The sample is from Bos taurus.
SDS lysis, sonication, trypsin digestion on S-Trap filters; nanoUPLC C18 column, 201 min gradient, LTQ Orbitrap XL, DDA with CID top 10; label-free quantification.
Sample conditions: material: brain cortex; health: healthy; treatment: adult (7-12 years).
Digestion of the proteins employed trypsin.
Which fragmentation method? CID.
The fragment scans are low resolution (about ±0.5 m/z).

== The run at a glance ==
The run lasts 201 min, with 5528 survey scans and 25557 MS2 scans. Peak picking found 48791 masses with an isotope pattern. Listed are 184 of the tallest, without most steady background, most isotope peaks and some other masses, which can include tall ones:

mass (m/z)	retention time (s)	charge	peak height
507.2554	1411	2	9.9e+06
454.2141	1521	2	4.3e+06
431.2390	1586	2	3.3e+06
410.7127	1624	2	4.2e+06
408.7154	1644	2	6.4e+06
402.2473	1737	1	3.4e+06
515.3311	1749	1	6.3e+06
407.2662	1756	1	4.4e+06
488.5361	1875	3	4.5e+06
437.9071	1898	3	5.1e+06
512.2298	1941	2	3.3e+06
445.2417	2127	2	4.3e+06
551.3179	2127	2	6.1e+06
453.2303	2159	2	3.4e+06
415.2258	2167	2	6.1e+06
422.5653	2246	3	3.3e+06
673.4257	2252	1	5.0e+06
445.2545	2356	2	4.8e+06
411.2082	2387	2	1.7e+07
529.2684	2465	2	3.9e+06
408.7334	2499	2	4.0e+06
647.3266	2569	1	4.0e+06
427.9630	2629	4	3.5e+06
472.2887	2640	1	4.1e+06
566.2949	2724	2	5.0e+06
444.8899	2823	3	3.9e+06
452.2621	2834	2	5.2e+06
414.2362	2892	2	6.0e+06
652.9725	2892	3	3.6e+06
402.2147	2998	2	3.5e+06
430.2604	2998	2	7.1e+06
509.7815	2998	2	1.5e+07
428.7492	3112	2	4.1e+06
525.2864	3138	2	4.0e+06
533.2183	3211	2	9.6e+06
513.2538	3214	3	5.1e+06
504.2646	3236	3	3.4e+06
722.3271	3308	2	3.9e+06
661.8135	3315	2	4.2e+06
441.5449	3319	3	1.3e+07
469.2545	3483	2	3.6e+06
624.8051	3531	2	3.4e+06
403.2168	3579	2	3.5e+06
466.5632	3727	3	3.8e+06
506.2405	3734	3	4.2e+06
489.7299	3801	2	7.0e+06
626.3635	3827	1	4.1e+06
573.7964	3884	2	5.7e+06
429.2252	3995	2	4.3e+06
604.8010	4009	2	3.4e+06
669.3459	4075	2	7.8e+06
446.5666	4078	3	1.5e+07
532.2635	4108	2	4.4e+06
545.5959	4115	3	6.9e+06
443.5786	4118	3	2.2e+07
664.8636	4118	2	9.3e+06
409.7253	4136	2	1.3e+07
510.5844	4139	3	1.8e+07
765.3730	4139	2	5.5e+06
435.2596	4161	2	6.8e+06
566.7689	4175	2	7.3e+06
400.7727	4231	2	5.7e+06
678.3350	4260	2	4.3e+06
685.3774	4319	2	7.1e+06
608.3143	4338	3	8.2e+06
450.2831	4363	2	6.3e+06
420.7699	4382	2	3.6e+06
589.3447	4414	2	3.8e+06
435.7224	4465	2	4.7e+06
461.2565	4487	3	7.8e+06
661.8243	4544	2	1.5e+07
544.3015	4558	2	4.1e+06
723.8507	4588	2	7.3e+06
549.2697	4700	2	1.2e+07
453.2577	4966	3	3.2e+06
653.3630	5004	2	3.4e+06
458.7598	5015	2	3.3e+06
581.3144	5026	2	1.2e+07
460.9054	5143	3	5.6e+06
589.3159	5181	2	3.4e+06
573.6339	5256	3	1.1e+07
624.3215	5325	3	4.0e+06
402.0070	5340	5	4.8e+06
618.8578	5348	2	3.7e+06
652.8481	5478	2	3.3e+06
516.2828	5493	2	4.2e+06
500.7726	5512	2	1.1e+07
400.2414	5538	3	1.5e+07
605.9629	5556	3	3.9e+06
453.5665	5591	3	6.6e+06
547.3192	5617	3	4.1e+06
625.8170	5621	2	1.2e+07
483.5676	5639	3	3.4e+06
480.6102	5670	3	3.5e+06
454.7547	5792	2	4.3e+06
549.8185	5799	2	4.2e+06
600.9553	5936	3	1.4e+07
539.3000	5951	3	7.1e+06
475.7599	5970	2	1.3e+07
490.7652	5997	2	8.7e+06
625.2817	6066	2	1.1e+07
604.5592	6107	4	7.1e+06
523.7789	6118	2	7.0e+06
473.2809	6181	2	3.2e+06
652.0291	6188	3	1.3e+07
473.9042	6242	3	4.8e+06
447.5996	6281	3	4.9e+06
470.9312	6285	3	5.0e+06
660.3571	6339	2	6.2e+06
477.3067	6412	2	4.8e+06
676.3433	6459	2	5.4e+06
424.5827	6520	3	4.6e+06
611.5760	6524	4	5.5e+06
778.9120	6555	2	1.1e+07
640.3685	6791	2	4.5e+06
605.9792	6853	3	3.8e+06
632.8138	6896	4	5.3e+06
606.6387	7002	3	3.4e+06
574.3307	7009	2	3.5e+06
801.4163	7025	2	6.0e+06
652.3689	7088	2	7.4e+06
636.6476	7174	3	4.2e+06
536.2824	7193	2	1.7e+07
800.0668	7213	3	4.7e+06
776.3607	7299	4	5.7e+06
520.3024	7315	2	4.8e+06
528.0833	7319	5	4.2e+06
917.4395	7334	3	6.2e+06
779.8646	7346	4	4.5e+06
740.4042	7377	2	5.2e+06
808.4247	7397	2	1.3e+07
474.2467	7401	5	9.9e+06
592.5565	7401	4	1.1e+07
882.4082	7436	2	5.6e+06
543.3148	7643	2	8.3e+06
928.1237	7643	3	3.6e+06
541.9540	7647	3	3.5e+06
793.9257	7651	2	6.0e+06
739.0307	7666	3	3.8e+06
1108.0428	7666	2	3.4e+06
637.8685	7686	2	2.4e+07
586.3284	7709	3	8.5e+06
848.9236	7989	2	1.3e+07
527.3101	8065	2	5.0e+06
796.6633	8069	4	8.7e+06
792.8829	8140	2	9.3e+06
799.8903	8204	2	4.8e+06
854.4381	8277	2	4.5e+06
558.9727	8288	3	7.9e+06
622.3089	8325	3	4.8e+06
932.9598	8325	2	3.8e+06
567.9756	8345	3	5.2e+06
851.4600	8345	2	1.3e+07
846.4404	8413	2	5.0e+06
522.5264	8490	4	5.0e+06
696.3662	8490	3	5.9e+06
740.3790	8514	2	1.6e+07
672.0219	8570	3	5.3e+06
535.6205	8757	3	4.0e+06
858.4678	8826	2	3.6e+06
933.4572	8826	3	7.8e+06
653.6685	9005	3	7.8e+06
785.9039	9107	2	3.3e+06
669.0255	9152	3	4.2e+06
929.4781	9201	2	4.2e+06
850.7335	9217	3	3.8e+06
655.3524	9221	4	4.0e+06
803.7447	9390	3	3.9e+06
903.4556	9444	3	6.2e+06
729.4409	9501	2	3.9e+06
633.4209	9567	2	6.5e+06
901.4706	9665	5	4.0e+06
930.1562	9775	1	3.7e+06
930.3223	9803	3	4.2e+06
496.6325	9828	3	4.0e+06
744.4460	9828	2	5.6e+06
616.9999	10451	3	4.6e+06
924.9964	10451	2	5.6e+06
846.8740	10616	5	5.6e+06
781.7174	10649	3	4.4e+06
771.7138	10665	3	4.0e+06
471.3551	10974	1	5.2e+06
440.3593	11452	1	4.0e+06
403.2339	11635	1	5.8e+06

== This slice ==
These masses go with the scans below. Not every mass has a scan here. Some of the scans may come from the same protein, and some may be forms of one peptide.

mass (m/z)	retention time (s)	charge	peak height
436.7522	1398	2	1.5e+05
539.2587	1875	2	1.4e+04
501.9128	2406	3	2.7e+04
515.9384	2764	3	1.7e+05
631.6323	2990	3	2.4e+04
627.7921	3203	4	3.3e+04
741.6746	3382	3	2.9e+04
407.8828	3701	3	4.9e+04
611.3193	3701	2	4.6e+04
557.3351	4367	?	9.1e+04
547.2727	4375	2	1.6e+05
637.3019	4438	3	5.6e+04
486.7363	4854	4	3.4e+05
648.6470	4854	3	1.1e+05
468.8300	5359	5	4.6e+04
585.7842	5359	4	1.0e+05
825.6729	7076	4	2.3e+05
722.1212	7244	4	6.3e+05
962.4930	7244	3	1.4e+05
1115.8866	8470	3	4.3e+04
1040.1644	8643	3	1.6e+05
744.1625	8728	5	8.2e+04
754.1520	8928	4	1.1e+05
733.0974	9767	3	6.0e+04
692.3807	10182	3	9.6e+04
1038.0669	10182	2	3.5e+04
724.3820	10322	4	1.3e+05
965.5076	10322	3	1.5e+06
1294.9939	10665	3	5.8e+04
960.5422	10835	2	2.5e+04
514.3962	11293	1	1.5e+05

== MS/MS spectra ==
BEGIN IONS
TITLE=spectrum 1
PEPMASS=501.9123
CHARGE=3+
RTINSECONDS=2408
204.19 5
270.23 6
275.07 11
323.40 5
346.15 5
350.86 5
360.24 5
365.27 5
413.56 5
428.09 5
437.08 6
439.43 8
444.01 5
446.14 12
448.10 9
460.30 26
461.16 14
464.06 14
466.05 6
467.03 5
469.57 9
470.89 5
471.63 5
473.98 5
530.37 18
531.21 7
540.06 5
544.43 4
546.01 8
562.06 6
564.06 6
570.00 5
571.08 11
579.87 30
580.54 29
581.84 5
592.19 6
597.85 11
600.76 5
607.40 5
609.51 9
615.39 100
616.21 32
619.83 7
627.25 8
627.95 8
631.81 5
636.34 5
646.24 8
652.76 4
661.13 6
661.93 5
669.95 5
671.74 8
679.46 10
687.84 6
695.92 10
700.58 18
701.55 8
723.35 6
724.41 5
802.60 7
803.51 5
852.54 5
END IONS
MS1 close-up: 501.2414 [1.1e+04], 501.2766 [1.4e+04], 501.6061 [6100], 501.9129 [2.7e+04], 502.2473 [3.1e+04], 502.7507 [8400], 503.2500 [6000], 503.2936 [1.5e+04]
Match: NC[Carbamidomethyl]AVNGAGDKGEIAK, 0.98
Source protein: Tubulin-specific chaperone E (TBCE, Q32KS0)
Assignments: {"y(4)": 460.30, "y(11)++": 530.37, "y(12)++ +V": 579.87, "y(13)++ +A": 615.39, "b(2) +NC[Carbamidomethyl]": 275.07, "b(3) +A": 346.15, "b(14)++": 679.46}

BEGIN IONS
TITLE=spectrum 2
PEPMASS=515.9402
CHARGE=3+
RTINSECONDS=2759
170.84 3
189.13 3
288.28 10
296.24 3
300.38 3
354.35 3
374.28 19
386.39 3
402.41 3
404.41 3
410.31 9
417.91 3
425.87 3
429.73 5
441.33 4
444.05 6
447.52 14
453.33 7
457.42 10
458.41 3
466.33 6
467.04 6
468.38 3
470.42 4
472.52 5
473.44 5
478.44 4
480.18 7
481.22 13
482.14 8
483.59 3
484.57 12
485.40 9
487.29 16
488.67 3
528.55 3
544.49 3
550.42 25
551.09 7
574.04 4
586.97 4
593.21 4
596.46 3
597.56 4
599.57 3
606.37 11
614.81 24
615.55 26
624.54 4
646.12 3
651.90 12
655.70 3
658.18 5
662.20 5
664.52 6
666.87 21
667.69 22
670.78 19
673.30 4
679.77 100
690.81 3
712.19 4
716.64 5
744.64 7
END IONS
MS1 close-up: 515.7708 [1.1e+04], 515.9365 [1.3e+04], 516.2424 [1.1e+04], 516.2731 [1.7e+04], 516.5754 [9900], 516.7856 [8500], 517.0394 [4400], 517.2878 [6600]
Match: STEEARKELQAAGR, 0.99
Source protein: Glucose-6-phosphate isomerase (GPI, Q3ZBD7)
Assignments: {"y(4)": 374.28, "y(6) +LQ": 615.55, "y(7) +E": 744.64, "y(10)++ +ARK": 550.42, "y(12)++ +EE": 679.77, "y(13)+++ +T": 487.29, "b(2) +ST": 189.13, "y(5)-H2O": 484.57, "y(12)-H2O++": 670.78, "b(8)-H2O++": 457.42, "b(4) or y(12)-H2O+++": 447.52}

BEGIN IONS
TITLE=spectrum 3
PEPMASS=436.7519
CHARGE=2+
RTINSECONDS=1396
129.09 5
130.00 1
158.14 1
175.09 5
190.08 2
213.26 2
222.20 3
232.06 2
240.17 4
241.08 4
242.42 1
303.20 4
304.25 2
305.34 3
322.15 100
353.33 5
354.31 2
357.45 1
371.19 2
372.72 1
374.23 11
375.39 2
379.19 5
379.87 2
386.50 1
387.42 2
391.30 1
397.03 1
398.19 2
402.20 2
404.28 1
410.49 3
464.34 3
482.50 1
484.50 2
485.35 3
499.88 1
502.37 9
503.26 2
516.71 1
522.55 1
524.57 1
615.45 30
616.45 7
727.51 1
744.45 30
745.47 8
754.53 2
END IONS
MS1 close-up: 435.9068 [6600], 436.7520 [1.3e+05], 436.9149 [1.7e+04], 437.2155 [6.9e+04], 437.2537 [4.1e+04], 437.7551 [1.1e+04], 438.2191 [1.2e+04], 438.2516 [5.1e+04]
Relative to scan 2, the neutral mass is about 673.31 Da lighter. The peaks in common include scan 2's y(4), y(6) and y(7).
Match: KELQAAGR, 0.99
Source protein: Glucose-6-phosphate isomerase (GPI, Q3ZBD7)
Assignments: {"y(1) +R": 175.09, "y(3) +AG": 303.20, "y(4) +A": 374.23, "y(5) +Q": 502.37, "y(6) +L": 615.45, "y(7) +E": 744.45, "y(5)-NH3": 485.35, "b(2)-H2O": 240.17, "b(2)-NH3": 241.08, "b(3)-H2O": 353.33, "y(4) isotope": 375.39, "y(5) isotope": 503.26, "y(6) isotope": 616.45, "y(7) isotope": 745.47}

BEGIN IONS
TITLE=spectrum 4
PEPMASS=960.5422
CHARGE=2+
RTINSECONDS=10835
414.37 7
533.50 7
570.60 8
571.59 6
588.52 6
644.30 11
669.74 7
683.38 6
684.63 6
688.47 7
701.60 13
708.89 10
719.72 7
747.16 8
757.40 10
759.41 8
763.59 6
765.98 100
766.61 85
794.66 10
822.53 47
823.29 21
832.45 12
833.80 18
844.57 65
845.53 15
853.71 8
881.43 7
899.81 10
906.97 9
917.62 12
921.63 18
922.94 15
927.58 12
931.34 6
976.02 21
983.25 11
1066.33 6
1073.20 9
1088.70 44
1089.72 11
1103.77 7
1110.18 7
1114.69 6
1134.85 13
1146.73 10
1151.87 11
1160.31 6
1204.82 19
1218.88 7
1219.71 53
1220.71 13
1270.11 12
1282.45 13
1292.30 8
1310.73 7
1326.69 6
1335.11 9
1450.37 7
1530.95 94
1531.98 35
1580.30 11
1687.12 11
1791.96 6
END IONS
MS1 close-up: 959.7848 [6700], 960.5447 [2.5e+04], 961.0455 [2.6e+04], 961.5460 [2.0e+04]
Match: YIIPTIMLMPLTWLSK, 0.99
Source protein: NADH-ubiquinone oxidoreductase chain 4 (MT-ND4, P03910)
Assignments: {"y(4)": 533.50, "y(7) +PLT": 844.57, "y(9) +LM": 1088.70, "y(10) +M": 1219.71, "y(13) +PTI": 1530.95, "y(13)++": 765.98, "y(14)++ +I": 822.53, "b(5)": 588.52, "b(6) +I": 701.60, "b(7) +M": 832.45, "b(14)": 1687.12, "b(5)-H2O": 570.60, "b(6)-H2O": 683.38, "b(8)-H2O": 927.58, "a(8)": 917.62, "y(7) isotope": 845.53, "y(9) isotope": 1089.72, "y(10) isotope": 1220.71, "y(13) isotope": 1531.98}

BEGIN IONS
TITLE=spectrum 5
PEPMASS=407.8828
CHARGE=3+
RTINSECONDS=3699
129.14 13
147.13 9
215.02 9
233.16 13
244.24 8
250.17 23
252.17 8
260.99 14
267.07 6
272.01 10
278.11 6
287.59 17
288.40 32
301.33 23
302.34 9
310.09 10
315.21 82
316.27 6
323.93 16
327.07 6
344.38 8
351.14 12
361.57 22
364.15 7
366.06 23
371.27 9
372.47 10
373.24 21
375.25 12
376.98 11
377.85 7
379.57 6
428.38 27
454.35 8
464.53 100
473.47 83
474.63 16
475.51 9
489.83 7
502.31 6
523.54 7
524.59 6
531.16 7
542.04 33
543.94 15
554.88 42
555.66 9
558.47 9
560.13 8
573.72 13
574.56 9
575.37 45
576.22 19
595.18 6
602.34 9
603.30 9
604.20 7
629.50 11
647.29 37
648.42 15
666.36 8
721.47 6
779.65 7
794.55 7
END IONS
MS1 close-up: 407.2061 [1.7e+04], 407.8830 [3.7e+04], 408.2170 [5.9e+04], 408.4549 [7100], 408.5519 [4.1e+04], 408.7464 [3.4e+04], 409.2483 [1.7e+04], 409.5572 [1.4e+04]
Match: KC[Carbamidomethyl]GETAFIAPK, 0.99
Source protein: Phosphoribosylaminoimidazole carboxylase (PAICS, F1MN04)
Assignments: {"y(1) +K": 147.13, "y(2) +P": 244.24, "y(3) +A": 315.21, "y(4) +I": 428.38, "y(5) +F": 575.37, "y(5)++": 288.40, "y(6)++ +A": 323.93, "b(6)": 647.29, "b(8)++ +FI": 454.35, "b(9)++ +A": 489.83, "y(1)-H2O": 129.14, "b(6) isotope": 648.42}

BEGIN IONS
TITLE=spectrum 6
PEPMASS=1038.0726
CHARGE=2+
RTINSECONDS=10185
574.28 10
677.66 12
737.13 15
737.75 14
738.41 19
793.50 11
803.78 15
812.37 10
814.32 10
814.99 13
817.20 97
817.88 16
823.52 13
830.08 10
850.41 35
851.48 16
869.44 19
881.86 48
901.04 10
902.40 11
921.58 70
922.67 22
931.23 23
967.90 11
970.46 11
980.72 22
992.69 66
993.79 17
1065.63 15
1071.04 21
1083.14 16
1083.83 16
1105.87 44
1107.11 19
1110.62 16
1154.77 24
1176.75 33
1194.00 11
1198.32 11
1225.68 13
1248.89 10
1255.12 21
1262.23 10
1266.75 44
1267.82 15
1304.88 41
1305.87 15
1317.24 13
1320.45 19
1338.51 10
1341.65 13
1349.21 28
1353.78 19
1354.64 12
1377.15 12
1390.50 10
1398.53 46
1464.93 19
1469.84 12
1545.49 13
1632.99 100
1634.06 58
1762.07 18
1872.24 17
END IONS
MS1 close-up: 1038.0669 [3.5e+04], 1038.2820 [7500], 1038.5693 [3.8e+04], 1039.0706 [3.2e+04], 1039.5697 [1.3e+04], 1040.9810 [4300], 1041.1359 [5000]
Match: TLVEPAC[Carbamidomethyl]GAALAAIYSGLLGK, 0.90
Source protein: L-serine deaminase (SDSL, A5PKH5)
Assignments: {"y(6)": 574.28, "y(7) +Y": 737.75, "y(8) +I": 850.41, "y(9) +A": 921.58, "y(10) +A": 992.69, "y(11) +L": 1105.87, "y(12) +A": 1176.75, "y(14) +GA": 1304.88, "y(15) +C[Carbamidomethyl]": 1464.93, "y(17) +PA": 1632.99, "y(17)++": 817.20, "y(18) +E": 1762.07, "y(18)++": 881.86, "y(19)++ +V": 931.23, "b(10)": 970.46, "b(11) +L": 1083.83, "b(12) +A": 1154.77, "b(13) +A": 1225.68, "b(19)": 1872.24, "b(11)-H2O": 1065.63, "y(8) isotope": 851.48, "y(9) isotope": 922.67, "y(10) isotope": 993.79, "y(14) isotope": 1305.87, "y(17) isotope": 1634.06}

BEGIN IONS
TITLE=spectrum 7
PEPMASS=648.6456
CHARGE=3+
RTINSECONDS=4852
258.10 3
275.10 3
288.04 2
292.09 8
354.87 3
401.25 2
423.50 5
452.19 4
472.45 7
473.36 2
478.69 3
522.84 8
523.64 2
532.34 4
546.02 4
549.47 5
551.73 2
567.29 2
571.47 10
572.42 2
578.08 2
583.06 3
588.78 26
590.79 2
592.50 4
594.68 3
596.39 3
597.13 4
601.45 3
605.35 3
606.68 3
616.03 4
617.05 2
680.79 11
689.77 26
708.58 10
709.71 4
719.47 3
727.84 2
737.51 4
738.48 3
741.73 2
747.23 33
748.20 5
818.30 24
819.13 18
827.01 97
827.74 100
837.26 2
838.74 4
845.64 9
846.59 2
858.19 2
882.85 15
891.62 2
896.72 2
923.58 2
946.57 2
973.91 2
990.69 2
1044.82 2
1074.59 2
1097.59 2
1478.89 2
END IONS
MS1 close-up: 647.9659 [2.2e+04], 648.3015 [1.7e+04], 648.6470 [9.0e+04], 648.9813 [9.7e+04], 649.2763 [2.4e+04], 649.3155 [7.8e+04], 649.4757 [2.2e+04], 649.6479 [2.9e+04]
Match: YQC[Carbamidomethyl]DEGFAQHHVAIIR, 0.99
Source protein: Neurocan core protein (NCAN, F1N2Y8)
Assignments: {"y(3) +IIR": 401.25, "y(4) +A": 472.45, "y(5) +V": 571.47, "y(6) +H": 708.58, "y(6)++": 354.87, "y(7) +H": 845.64, "y(7)++": 423.50, "y(9) +AQ": 1044.82, "y(9)++": 522.84, "y(10)++ +F": 596.39, "y(12)++ +EG": 689.77, "y(13)++ +D": 747.23, "y(14)++ +C[Carbamidomethyl]": 827.01, "b(2) +YQ": 292.09, "b(3) +C[Carbamidomethyl]": 452.19, "b(4) +D": 567.29, "y(15)-NH3++": 882.85, "b(12)-H2O++": 727.84, "y(15)-NH3+++ or y(15)-H2O+++": 588.78, "y(12)-H2O++ or y(12)-NH3++": 680.79, "y(14)-H2O++ or y(14)-NH3++": 818.30, "y(4) isotope": 473.36, "y(5) isotope": 572.42, "y(6) isotope": 709.71, "y(7) isotope": 846.59}

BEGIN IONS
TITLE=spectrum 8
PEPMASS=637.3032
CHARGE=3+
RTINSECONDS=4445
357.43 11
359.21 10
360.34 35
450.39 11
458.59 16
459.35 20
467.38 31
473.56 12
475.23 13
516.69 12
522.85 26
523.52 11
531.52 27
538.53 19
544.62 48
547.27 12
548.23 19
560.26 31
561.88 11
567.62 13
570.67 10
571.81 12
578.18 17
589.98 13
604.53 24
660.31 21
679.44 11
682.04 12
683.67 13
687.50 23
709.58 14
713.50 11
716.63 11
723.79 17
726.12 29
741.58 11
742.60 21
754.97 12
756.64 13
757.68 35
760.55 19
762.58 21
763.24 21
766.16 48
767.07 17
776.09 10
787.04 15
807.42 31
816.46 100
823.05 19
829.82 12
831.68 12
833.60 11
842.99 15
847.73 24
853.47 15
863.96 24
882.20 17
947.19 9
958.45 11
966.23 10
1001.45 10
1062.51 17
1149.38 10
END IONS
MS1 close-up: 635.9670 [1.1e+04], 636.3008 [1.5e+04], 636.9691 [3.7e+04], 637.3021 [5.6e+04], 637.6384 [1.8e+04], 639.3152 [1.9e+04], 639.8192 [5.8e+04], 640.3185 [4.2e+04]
Match: C[Carbamidomethyl]VVTAEDGTESEATVNVK isolated at M+1, 0.99
Source protein: Neural cell adhesion molecule 1 (NCAM1, P31836)
Assignments: {"y(3) +NVK": 360.34, "y(4) +V": 459.35, "y(5) +T": 560.26, "y(7) +EA": 760.55, "y(8) +S": 847.73, "y(15)++": 776.09, "b(3) +C[Carbamidomethyl]VV": 359.21, "b(6) +TAE": 660.31, "b(9)++ +DGT": 467.38, "b(10) +E": 1062.51, "b(17)++": 882.20, "y(16)-H2O++": 816.46}

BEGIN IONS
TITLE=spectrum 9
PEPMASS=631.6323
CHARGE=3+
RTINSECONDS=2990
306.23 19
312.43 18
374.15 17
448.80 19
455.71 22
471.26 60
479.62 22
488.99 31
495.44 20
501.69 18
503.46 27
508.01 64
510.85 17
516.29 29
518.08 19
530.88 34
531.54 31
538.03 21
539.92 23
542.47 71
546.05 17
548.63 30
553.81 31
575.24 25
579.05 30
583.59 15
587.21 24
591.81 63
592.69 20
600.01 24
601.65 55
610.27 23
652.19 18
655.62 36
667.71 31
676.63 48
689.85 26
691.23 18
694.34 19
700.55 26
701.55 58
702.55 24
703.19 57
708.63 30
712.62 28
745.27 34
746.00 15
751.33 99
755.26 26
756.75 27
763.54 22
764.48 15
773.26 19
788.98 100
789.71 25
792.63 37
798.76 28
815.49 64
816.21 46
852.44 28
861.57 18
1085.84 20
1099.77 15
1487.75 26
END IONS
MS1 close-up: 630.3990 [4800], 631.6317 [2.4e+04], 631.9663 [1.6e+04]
Match: HSSLHTESDEDIAPAQR, 0.90
Source protein: AP-3 complex subunit delta-1 (AP3D1, Q865S1)
Assignments: {"y(3) +AQR": 374.15, "y(4) +P": 471.26, "y(5) +A": 542.47, "y(6) +I": 655.62, "y(9)++ +DED": 508.01, "b(3) +HSS": 312.43, "b(7)": 792.63, "b(12)++": 676.63, "b(8)-H2O": 861.57, "b(9)-H2O++": 488.99, "b(12)-H2O++": 667.71, "b(13)-H2O++": 703.19}

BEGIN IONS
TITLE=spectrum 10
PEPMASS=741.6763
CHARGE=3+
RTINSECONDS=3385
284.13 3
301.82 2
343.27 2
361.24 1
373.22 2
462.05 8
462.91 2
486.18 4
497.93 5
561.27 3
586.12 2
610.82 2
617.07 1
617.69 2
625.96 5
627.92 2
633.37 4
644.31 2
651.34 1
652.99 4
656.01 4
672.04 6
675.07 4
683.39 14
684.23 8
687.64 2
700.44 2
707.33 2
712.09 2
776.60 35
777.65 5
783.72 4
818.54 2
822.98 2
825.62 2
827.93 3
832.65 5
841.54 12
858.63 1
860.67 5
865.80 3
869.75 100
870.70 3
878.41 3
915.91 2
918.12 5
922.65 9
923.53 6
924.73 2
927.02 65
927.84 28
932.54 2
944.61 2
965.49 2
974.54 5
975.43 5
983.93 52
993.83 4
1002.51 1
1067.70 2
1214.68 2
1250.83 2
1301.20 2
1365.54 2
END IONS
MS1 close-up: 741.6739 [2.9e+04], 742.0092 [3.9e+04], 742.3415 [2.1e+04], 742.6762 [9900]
Match: AGELDGESVDEQAPSSSSSSKR, 0.99
Source protein: CDC42 effector protein 4 (CDC42EP4, A0A3Q1LHS7)
Assignments: {"y(9)": 922.65, "y(12)++ +EQA": 625.96, "y(13)++ +D": 683.39, "y(15)++ +SV": 776.60, "y(17)++ +GE": 869.75, "y(18)++ +D": 927.02, "y(19)++ +L": 983.93, "b(5)": 486.18, "y(3)-NH3": 373.22, "y(6)-H2O": 633.37, "y(10)-H2O": 975.43, "y(19)-H2O++": 974.54, "y(9) isotope": 923.53}

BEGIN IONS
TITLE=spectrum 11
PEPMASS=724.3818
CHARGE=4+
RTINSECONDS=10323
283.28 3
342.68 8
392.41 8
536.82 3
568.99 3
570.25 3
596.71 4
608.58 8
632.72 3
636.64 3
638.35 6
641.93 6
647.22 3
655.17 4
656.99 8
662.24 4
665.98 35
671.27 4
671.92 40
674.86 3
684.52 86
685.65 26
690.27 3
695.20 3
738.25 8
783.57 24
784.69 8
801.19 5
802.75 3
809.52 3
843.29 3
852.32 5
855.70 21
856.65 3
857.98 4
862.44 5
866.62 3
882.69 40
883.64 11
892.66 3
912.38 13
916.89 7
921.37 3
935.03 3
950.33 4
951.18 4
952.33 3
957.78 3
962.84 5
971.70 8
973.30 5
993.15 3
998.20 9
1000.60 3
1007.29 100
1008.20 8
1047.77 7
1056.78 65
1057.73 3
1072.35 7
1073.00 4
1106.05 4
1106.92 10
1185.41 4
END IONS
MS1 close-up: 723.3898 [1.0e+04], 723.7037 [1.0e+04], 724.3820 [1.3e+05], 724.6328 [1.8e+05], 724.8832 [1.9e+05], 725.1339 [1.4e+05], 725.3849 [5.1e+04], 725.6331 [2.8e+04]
Match: FYALC[Carbamidomethyl]GFGGVLSC[Carbamidomethyl]GLTHTAVVPLDLVK, 0.99
Source protein: a variant or close relative of Solute carrier family 25 member 3 (SLC25A3, P12234)
Assignments: {"y(6)": 684.52, "y(7) +V": 783.57, "y(8) +V": 882.69, "y(16)++": 855.70, "b(18)++": 971.70, "b(19)++ +A": 1007.29, "b(20)++ +V": 1056.78, "b(19)-H2O++": 998.20, "a(2)": 283.28, "y(17)++ or b(17)-H2O++": 912.38, "y(6) isotope": 685.65, "y(7) isotope": 784.69, "y(8) isotope": 883.64}

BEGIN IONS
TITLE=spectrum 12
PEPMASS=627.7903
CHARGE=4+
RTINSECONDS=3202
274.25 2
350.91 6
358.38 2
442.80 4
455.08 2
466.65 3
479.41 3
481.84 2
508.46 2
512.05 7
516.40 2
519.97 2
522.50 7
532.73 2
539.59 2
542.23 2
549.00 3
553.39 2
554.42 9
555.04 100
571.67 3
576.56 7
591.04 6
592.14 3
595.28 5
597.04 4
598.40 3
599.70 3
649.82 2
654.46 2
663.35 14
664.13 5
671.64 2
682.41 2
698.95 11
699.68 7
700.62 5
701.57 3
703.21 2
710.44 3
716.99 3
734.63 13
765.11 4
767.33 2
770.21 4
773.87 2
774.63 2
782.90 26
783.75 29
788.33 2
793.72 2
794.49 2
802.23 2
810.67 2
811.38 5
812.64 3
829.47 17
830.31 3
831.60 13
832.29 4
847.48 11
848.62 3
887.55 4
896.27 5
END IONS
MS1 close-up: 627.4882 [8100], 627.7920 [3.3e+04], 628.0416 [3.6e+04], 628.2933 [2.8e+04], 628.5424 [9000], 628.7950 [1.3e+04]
Match: ESDKEEEPPAASSHGQEWRPGGK, 0.99
Source protein: Seipin (BSCL2, A0A3Q1NNA0)
Assignments: {"y(7)": 829.47, "y(12)++": 663.35, "y(13)++ +A": 698.95, "y(14)++ +A": 734.63, "y(15)++ +P": 782.90, "y(16)+++ +P": 555.04, "b(7)": 847.48, "y(16)++ or b(16)-H2O++": 831.60, "y(7) isotope": 830.31, "b(7) isotope": 848.62}

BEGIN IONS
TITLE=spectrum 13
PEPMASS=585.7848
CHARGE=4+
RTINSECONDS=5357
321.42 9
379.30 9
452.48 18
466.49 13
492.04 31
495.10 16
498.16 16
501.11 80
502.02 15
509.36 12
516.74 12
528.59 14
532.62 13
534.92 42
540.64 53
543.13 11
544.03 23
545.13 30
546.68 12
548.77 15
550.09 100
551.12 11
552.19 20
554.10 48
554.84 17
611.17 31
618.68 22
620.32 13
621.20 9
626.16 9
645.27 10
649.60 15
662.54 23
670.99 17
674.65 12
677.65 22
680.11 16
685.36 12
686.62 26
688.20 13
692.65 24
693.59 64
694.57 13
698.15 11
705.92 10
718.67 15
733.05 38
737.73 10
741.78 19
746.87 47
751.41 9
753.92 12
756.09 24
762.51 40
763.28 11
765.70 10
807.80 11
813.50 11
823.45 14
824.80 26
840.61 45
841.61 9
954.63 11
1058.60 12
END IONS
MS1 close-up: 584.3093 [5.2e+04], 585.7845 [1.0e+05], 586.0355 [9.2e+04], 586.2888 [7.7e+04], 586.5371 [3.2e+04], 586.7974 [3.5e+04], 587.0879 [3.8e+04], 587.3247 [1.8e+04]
Match: AGHLTSIHSSEEHNFINSFGR, 0.99
Source protein: Neurocan core protein (NCAN, F1N2Y8)
Assignments: {"y(7)": 840.61, "y(8) +N": 954.63, "y(10)++ +EH": 611.17, "y(13)++ +SSE": 762.51, "b(14)+++": 501.11, "b(15)+++ +F": 550.09, "y(7)-NH3": 823.45, "y(3) or b(4)": 379.30, "y(6) or b(13)++": 693.59, "y(7) isotope": 841.61}

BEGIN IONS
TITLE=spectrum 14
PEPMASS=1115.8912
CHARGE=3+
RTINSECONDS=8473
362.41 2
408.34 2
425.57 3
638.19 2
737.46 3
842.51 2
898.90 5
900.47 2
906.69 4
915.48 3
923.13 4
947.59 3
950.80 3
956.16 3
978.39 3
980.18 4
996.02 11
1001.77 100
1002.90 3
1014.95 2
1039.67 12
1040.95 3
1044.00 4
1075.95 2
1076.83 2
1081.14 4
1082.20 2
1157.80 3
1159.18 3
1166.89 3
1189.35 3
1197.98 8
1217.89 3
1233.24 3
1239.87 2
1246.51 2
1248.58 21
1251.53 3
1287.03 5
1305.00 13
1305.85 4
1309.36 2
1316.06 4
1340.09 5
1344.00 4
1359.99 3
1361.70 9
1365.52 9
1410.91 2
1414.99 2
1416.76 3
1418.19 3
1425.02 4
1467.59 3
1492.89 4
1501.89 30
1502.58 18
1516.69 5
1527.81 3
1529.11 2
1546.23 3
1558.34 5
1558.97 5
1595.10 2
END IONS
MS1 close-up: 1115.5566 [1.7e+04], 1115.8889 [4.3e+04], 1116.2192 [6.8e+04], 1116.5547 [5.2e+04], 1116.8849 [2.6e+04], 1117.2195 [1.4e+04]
Match: TPDPNVLLTPQ[Deamidated]EEDHLEGDTEVDVIAEQLK, 0.50; or TPDPNVLLTPQEEDHLEGDTEVDVIAEQLK isolated at M+1, 0.40
The 1 Da shift has two readings: isotope or deamidation.
Source protein: Dmx like 2 (DMXL2, F1MWB8)
Assignments (first sequence): {"y(8)": 915.48, "y(13)": 1416.76, "y(17)++": 956.16, "y(21)++": 1197.98, "y(22)++ +T": 1248.58, "y(23)++ +L": 1305.00, "y(24)++ +L": 1361.70, "y(27)++ +PNV": 1516.69, "b(7)": 737.46, "y(14)-H2O": 1527.81}

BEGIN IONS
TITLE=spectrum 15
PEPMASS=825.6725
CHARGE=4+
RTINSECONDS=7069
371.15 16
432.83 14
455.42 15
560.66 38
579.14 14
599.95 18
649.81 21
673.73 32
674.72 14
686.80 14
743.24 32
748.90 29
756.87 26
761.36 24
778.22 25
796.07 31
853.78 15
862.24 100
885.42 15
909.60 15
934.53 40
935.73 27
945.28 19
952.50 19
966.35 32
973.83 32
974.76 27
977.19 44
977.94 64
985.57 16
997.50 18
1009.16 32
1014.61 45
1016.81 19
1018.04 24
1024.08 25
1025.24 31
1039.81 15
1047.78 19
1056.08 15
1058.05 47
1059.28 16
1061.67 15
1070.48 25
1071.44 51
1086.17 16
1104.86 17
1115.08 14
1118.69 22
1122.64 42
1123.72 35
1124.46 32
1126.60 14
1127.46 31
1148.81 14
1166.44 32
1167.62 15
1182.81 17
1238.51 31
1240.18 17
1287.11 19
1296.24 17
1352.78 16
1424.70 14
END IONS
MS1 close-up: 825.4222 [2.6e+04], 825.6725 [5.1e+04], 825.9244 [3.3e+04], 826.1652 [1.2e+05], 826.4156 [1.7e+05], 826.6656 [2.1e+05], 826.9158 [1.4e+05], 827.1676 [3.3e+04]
Match: KIEPELDGSSPVTSHDSSTN[Deamidated]GLINFIKQER, 0.65; or KIEPELDGSSPVTSHDSSTNGLINFIKQER isolated at M+1, 0.30
Source protein: Glucose-6-phosphate isomerase (GPI, Q3ZBD7)
Assignments (first sequence): {"y(4)": 560.66, "y(5) +I": 673.73, "y(8) +INF": 1047.78, "y(13)++": 761.36, "y(15)++ +DS": 862.24, "y(20)++": 1122.64, "y(21)++ +S": 1166.44, "y(21)+++": 778.22, "y(23)++ +GS": 1238.51, "y(26)+++ +ELD": 945.28, "b(22)++": 1127.46, "b(10)-NH3": 1039.81, "y(5) isotope": 674.72}

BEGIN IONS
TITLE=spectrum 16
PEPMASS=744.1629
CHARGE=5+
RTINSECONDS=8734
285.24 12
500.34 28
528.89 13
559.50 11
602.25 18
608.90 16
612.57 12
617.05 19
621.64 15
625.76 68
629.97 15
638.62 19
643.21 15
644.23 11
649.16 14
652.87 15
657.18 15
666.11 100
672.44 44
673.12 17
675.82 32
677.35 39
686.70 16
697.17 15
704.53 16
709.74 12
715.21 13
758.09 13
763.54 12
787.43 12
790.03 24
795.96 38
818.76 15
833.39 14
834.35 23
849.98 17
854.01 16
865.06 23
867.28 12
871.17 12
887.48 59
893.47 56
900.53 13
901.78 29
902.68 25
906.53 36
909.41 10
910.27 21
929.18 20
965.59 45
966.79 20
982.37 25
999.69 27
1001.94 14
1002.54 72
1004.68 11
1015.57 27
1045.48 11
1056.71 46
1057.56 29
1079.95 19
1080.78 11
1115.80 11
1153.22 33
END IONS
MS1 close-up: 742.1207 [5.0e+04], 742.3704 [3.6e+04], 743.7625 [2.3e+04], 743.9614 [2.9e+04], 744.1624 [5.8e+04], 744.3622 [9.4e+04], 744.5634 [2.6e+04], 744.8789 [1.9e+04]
Match: WDPDKTGDKPHMQTYEIDLNNC[Carbamidomethyl]GPMVLDALIK isolated at M+2, 0.85
Source protein: Succinate dehydrogenase [ubiquinone] iron-sulfur subunit, mitochondrial (SDHB, Q3T189)
Assignments: {"y(5)": 559.50, "y(6) +L": 672.44, "y(9) +PMV": 999.69, "y(10) +G": 1056.71, "y(12)++ +NC[Carbamidomethyl]": 666.11, "y(16)++": 893.47, "b(16)++": 965.59, "b(18)++ +ID": 1079.95, "b(20)+++ +LN": 795.96, "b(23)+++ +NC[Carbamidomethyl]G": 906.53, "b(22)+++ or a(8)": 887.48, "a(9) or b(26)+++": 1015.57, "y(10) isotope": 1057.56}

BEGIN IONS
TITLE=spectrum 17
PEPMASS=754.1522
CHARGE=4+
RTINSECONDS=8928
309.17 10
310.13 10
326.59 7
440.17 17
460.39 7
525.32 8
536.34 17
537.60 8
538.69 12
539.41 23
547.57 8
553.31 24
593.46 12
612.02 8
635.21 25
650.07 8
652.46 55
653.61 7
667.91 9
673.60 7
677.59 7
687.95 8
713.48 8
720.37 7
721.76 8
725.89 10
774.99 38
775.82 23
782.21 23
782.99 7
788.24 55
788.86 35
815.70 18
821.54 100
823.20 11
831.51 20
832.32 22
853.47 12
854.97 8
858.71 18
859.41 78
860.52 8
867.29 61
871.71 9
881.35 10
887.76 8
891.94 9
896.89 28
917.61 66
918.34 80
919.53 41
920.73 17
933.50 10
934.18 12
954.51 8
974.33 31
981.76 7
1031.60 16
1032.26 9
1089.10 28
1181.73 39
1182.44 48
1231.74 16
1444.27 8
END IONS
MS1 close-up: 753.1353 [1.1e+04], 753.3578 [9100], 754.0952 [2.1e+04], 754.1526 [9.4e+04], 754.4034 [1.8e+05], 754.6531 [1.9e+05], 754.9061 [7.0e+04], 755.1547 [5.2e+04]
Match: NPDILVGENDLTALSYLHEPAVLHNLR, 0.99
Source protein: Unconventional myosin-Va (MYO5A, G3MZH3)
Assignments: {"y(4)": 539.41, "y(8)++": 460.39, "y(10)++ +HE": 593.46, "y(13)++ +SYL": 774.99, "y(14)++ +L": 831.51, "y(15)++ +A": 867.29, "y(16)++ +T": 917.61, "y(16)+++": 612.02, "y(17)++ +L": 974.33, "y(21)+++": 788.24, "y(24)+++ +ILV": 896.89, "b(4)": 440.17, "b(5) +L": 553.31, "b(24)+++": 871.71, "b(3)-H2O": 309.17, "b(3)-NH3": 310.13, "b(5)-NH3": 536.34, "b(13)-H2O++": 667.91, "y(11)++ or y(17)+++": 650.07, "y(5) or b(6)": 652.46, "y(22)+++ or b(8)-NH3": 821.54, "b(16)++ or y(15)-NH3++": 858.71, "y(18)++ or y(9)-NH3": 1031.60, "y(21)++ or b(22)++": 1181.73}

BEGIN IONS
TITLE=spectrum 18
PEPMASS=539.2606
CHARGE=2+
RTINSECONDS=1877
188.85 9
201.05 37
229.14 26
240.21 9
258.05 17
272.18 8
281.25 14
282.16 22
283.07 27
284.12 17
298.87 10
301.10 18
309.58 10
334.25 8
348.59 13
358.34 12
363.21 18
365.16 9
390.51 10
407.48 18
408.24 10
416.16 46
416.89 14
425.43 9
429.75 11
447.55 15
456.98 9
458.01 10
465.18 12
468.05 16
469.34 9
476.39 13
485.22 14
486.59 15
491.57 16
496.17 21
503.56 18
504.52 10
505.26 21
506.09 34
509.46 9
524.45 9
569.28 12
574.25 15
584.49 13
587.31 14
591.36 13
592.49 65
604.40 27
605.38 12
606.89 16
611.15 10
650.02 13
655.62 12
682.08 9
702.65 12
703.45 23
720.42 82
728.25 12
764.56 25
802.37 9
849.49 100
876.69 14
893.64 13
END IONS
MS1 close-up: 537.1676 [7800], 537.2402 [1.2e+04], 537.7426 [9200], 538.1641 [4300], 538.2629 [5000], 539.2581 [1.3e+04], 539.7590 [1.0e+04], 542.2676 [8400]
Match: DLEQTQSEK, 0.99
Source protein: Unconventional myosin-Va (MYO5A, G3MZH3)
Assignments: {"y(3) +SEK": 363.21, "y(5) +TQ": 592.49, "y(6) +Q": 720.42, "y(7) +E": 849.49, "y(7)++": 425.43, "b(2) +DL": 229.14, "b(3) +E": 358.34, "b(5) +QT": 587.31, "b(7) +QS": 802.37, "b(4)-NH3": 469.34, "b(5)-H2O": 569.28, "a(2)": 201.05}

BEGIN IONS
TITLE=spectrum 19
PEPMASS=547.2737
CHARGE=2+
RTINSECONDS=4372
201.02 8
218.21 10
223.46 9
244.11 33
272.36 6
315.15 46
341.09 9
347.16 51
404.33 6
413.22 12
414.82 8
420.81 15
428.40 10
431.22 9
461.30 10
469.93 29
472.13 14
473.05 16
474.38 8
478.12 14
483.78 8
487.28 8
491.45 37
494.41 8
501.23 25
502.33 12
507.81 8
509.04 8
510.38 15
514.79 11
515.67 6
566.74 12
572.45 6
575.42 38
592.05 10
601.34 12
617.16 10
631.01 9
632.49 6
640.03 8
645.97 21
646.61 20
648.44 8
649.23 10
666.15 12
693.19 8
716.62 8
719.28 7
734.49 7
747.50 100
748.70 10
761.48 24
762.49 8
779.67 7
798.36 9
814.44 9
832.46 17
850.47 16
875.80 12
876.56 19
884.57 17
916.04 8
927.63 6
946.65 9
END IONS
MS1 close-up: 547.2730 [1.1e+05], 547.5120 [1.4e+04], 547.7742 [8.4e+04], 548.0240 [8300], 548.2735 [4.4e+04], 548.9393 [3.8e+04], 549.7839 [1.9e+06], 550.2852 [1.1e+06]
Relative to scan 5, the neutral mass is about 128.09 Da lighter. Shared peaks include scan 5's y(2), y(3), y(4) and y(5).
Match: C[Carbamidomethyl]GETAFIAPK, 0.99
Source protein: Phosphoribosylaminoimidazole carboxylase (PAICS, F1MN04)
Assignments: {"y(2) +PK": 244.11, "y(3) +A": 315.15, "y(4) +I": 428.40, "y(5) +F": 575.42, "y(6) +A": 646.61, "y(7) +T": 747.50, "y(8) +E": 876.56, "b(2) +C[Carbamidomethyl]G": 218.21, "b(3) +E": 347.16, "b(6) +TAF": 666.15, "b(8) +IA": 850.47, "b(5)-H2O": 501.23, "b(6)-H2O": 648.44, "b(7)-H2O": 761.48, "b(8)-H2O": 832.46, "b(7)-H2O isotope": 762.49}

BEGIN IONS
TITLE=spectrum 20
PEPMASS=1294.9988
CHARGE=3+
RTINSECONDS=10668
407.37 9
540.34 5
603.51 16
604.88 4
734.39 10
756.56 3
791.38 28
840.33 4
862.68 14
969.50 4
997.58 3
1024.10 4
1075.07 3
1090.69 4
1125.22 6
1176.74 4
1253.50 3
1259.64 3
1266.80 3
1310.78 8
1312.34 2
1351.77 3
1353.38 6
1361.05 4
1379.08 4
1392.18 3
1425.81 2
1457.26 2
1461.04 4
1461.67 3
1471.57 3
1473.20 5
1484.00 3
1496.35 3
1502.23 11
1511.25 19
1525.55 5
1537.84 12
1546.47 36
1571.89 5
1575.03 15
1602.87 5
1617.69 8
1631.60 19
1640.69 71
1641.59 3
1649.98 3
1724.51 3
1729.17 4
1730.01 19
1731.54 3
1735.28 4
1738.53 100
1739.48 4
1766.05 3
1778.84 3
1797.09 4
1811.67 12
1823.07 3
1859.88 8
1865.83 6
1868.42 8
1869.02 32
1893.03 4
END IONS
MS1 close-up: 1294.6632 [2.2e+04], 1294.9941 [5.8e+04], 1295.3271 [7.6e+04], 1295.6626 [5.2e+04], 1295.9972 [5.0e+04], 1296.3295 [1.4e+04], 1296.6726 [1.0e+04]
Match: SPLEEC[Carbamidomethyl]AEGEPFHIVTPLLESWALSQVAGMPVFLK isolated at M+1, 0.65; or SPLEEC[Carbamidomethyl]AEGEPFHIVTPLLESWALSQ[Deamidated]VAGMPVFLK, 0.25
The 1 Da shift has two readings: isotope or deamidation.
Source protein: L-serine deaminase (SDSL, A5PKH5)
Assignments (first sequence): {"y(3) +FLK": 407.37, "y(5) +PV": 603.51, "y(6) +M": 734.39, "y(7) +G": 791.38, "y(8) +A": 862.68, "y(11) +SQV": 1176.74, "y(27)++": 1484.00, "b(20)++": 1125.22, "b(28)++": 1546.47, "b(30)++ +GM": 1640.69, "b(32)++ +PV": 1738.53, "b(33)++ +F": 1811.67, "b(34)++ +L": 1868.42, "b(16)-H2O": 1778.84, "b(30)-H2O++": 1631.60, "b(27)-NH3++ or b(27)-H2O++": 1502.23, "b(29)++ or y(29)-H2O++": 1575.03, "b(34)-H2O++ or b(34)-NH3++": 1859.88}

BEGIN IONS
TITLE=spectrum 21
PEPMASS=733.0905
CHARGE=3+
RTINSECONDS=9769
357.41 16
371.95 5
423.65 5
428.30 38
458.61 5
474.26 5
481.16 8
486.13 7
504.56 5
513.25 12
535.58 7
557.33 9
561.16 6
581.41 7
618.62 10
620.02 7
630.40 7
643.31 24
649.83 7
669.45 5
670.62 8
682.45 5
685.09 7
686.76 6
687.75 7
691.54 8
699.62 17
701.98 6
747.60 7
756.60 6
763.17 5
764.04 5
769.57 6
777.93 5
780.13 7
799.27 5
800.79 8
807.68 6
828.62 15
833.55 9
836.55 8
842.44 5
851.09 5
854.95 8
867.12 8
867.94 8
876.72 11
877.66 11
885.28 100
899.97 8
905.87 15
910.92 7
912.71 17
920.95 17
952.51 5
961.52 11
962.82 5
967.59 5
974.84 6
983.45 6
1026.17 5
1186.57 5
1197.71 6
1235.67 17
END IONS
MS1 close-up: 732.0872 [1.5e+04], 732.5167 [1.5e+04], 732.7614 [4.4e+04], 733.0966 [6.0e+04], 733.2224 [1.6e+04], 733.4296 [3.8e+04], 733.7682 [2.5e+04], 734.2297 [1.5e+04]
Match: SREIFLSQ[Deamidated]PILLELEAPLK, 0.40; or SREIFLSQPILLELEAPLK isolated at M+1, 0.40; or SR[Deamidated]EIFLSQPILLELEAPLK, 0.05
Source protein: Serine/threonine-protein phosphatase PP1-gamma catalytic subunit (PPP1CC, P61287) (or a close relative)
Assignments (first sequence): {"y(3) +PLK": 357.41, "y(4) +A": 428.30, "y(5) +E": 557.33, "y(6) +L": 670.62, "y(8) +LE": 912.71, "y(9)++ +L": 513.25, "y(11) +PI": 1235.67, "y(11)++": 618.62, "b(7)": 833.55, "b(11)++": 643.31, "b(15)++": 885.28, "b(16)++ +A": 920.95, "b(18)++ +PL": 1026.17, "b(15)-H2O++": 876.72}

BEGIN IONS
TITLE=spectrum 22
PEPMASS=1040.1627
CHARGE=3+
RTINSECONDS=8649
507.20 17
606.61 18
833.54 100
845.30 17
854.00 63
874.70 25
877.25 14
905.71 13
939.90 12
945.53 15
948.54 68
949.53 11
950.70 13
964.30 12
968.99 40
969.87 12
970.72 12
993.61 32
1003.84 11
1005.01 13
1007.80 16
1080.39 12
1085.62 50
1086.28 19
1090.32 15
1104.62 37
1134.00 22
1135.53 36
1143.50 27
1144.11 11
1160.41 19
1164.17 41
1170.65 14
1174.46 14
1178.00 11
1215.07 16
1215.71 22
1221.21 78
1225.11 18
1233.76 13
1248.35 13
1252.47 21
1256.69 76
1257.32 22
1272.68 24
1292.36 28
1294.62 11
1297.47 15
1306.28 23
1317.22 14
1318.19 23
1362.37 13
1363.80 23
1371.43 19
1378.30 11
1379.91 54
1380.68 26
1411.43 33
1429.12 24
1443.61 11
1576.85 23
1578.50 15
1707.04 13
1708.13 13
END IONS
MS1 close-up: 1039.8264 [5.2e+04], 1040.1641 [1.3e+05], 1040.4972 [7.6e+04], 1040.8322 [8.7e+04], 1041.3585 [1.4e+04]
Match: FLVFVANFDENDPKTFEGVDPQNTSMR isolated at M+1, 0.85
Source protein: Rab GDP dissociation inhibitor alpha (GDI1, P21856)
Assignments: {"y(7)": 833.54, "y(8) +D": 948.54, "y(10) +GV": 1104.62, "y(11) +E": 1233.76, "y(12) +F": 1380.68, "y(15) +PKT": 1707.04, "y(15)++": 854.00, "y(20)++": 1164.17, "y(21)++ +N": 1221.21, "y(22)++ +A": 1256.69, "y(23)++ +V": 1306.28, "y(24)++ +F": 1379.91, "y(25)++ +V": 1429.12, "b(17)++": 1007.80, "b(19)++ +GV": 1085.62, "y(11)-H2O": 1215.71, "y(8) isotope": 949.53, "y(15) isotope": 1708.13}

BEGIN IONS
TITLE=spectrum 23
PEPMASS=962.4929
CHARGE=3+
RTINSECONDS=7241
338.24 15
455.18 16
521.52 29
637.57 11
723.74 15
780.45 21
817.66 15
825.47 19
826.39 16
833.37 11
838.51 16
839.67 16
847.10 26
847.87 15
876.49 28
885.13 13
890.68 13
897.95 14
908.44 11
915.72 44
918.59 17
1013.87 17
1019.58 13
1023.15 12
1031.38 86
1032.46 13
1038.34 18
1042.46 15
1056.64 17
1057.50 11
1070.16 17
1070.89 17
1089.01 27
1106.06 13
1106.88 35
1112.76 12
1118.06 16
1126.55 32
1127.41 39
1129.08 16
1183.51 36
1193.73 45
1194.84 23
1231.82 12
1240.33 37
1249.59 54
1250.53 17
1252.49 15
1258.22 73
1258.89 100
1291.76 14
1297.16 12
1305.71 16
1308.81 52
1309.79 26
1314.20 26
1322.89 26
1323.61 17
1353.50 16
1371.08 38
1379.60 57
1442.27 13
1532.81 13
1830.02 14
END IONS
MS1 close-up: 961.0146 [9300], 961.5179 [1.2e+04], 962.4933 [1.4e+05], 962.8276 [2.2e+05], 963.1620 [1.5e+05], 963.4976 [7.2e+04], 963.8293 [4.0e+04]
Match: KIEPELDGSSPVTSHDSSTNGLINFIK, 0.99
Source protein: Glucose-6-phosphate isomerase (GPI, Q3ZBD7)
Assignments: {"y(4)": 521.52, "y(8)": 918.59, "y(9) +T": 1019.58, "y(10) +S": 1106.88, "y(11) +S": 1193.73, "y(12) +D": 1308.81, "y(13)++ +H": 723.74, "y(14) +S": 1532.81, "y(15)++ +T": 817.66, "y(17) +PV": 1830.02, "y(17)++": 915.72, "y(20)++ +GSS": 1031.38, "y(21)++ +D": 1089.01, "y(24)++ +PEL": 1258.22, "y(25)++ +E": 1322.89, "y(26)++ +I": 1379.60, "b(7)": 825.47, "b(10) +GSS": 1056.64, "b(16)++": 847.10, "b(17)++ +S": 890.68, "b(21)++": 1070.16, "b(22)++ +L": 1126.55, "b(23)++ +I": 1183.51, "b(24)++ +N": 1240.33, "y(12)-NH3": 1291.76, "b(15)-H2O++": 780.45, "b(25)+++ or y(25)-H2O+++": 876.49, "b(10) isotope": 1057.50, "y(11) isotope": 1194.84, "y(12) isotope": 1309.79}

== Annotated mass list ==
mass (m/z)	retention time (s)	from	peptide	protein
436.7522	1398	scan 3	KELQAAGR	GPI
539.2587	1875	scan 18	DLEQTQSEK	MYO5A
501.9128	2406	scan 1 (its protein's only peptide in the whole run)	NC[Carbamidomethyl]AVNGAGDKGEIAK	TBCE (rests on one peptide)
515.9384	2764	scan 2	STEEARKELQAAGR	GPI
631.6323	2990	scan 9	HSSLHTESDEDIAPAQR	AP3D1
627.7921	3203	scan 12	ESDKEEEPPAASSHGQEWRPGGK	BSCL2
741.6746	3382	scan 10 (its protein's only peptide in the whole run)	AGELDGESVDEQAPSSSSSSKR	CDC42EP4 (rests on one peptide)
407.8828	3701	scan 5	KC[Carbamidomethyl]GETAFIAPK	PAICS
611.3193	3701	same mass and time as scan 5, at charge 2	KC[Carbamidomethyl]GETAFIAPK	PAICS
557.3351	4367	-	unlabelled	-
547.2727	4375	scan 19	C[Carbamidomethyl]GETAFIAPK	PAICS
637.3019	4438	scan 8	C[Carbamidomethyl]VVTAEDGTESEATVNVK isolated at M+1	NCAM1
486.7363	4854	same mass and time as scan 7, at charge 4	YQC[Carbamidomethyl]DEGFAQHHVAIIR	NCAN
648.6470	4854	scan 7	YQC[Carbamidomethyl]DEGFAQHHVAIIR	NCAN
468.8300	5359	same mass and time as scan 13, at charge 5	AGHLTSIHSSEEHNFINSFGR	NCAN
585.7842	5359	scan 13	AGHLTSIHSSEEHNFINSFGR	NCAN
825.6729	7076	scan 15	KIEPELDGSSPVTSHDSSTN[Deamidated]GLINFIKQER (modification uncertain)	GPI
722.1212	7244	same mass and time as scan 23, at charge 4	KIEPELDGSSPVTSHDSSTNGLINFIK	GPI
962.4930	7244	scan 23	KIEPELDGSSPVTSHDSSTNGLINFIK	GPI
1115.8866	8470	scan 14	TPDPNVLLTPQ[Deamidated]EEDHLEGDTEVDVIAEQLK (uncertain)	DMXL2
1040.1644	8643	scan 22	FLVFVANFDENDPKTFEGVDPQNTSMR isolated at M+1	GDI1
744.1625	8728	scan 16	WDPDKTGDKPHMQTYEIDLNNC[Carbamidomethyl]GPMVLDALIK isolated at M+2	SDHB
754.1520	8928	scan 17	NPDILVGENDLTALSYLHEPAVLHNLR	MYO5A
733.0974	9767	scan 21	SREIFLSQ[Deamidated]PILLELEAPLK (modification uncertain)	PPP1CC (or a close relative)
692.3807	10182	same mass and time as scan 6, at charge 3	TLVEPAC[Carbamidomethyl]GAALAAIYSGLLGK	SDSL
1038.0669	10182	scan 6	TLVEPAC[Carbamidomethyl]GAALAAIYSGLLGK	SDSL
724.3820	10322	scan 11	FYALC[Carbamidomethyl]GFGGVLSC[Carbamidomethyl]GLTHTAVVPLDLVK	a variant or close relative of SLC25A3
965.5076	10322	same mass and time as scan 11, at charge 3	FYALC[Carbamidomethyl]GFGGVLSC[Carbamidomethyl]GLTHTAVVPLDLVK	a variant or close relative of SLC25A3
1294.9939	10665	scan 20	SPLEEC[Carbamidomethyl]AEGEPFHIVTPLLESWALSQVAGMPVFLK isolated at M+1 (uncertain)	SDSL
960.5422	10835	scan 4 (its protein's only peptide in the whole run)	YIIPTIMLMPLTWLSK	MT-ND4 (rests on one peptide)
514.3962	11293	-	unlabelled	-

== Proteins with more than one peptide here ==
- Scans 2, 3, 15 and 23: 4 peptides of Glucose-6-phosphate isomerase (GPI, Q3ZBD7). These scans cover residues 441-454 and 524-553 of its 557 residues.
- Scans 5 and 19: 2 peptides of Phosphoribosylaminoimidazole carboxylase (PAICS, F1MN04). These scans cover residues 562-572 of its 907 residues.
- Scans 6 and 20: 2 peptides of L-serine deaminase (SDSL, A5PKH5). These scans cover residues 3-37 and 270-290 of its 329 residues.
- Scans 7 and 13: 2 peptides of Neurocan core protein (NCAN, F1N2Y8). These scans cover residues 1146-1166 and 1268-1283 of its 1347 residues.
- Scans 17 and 18: 2 peptides of Unconventional myosin-Va (MYO5A, G3MZH3). These scans cover residues 64-90 and 998-1006 of its 1880 residues.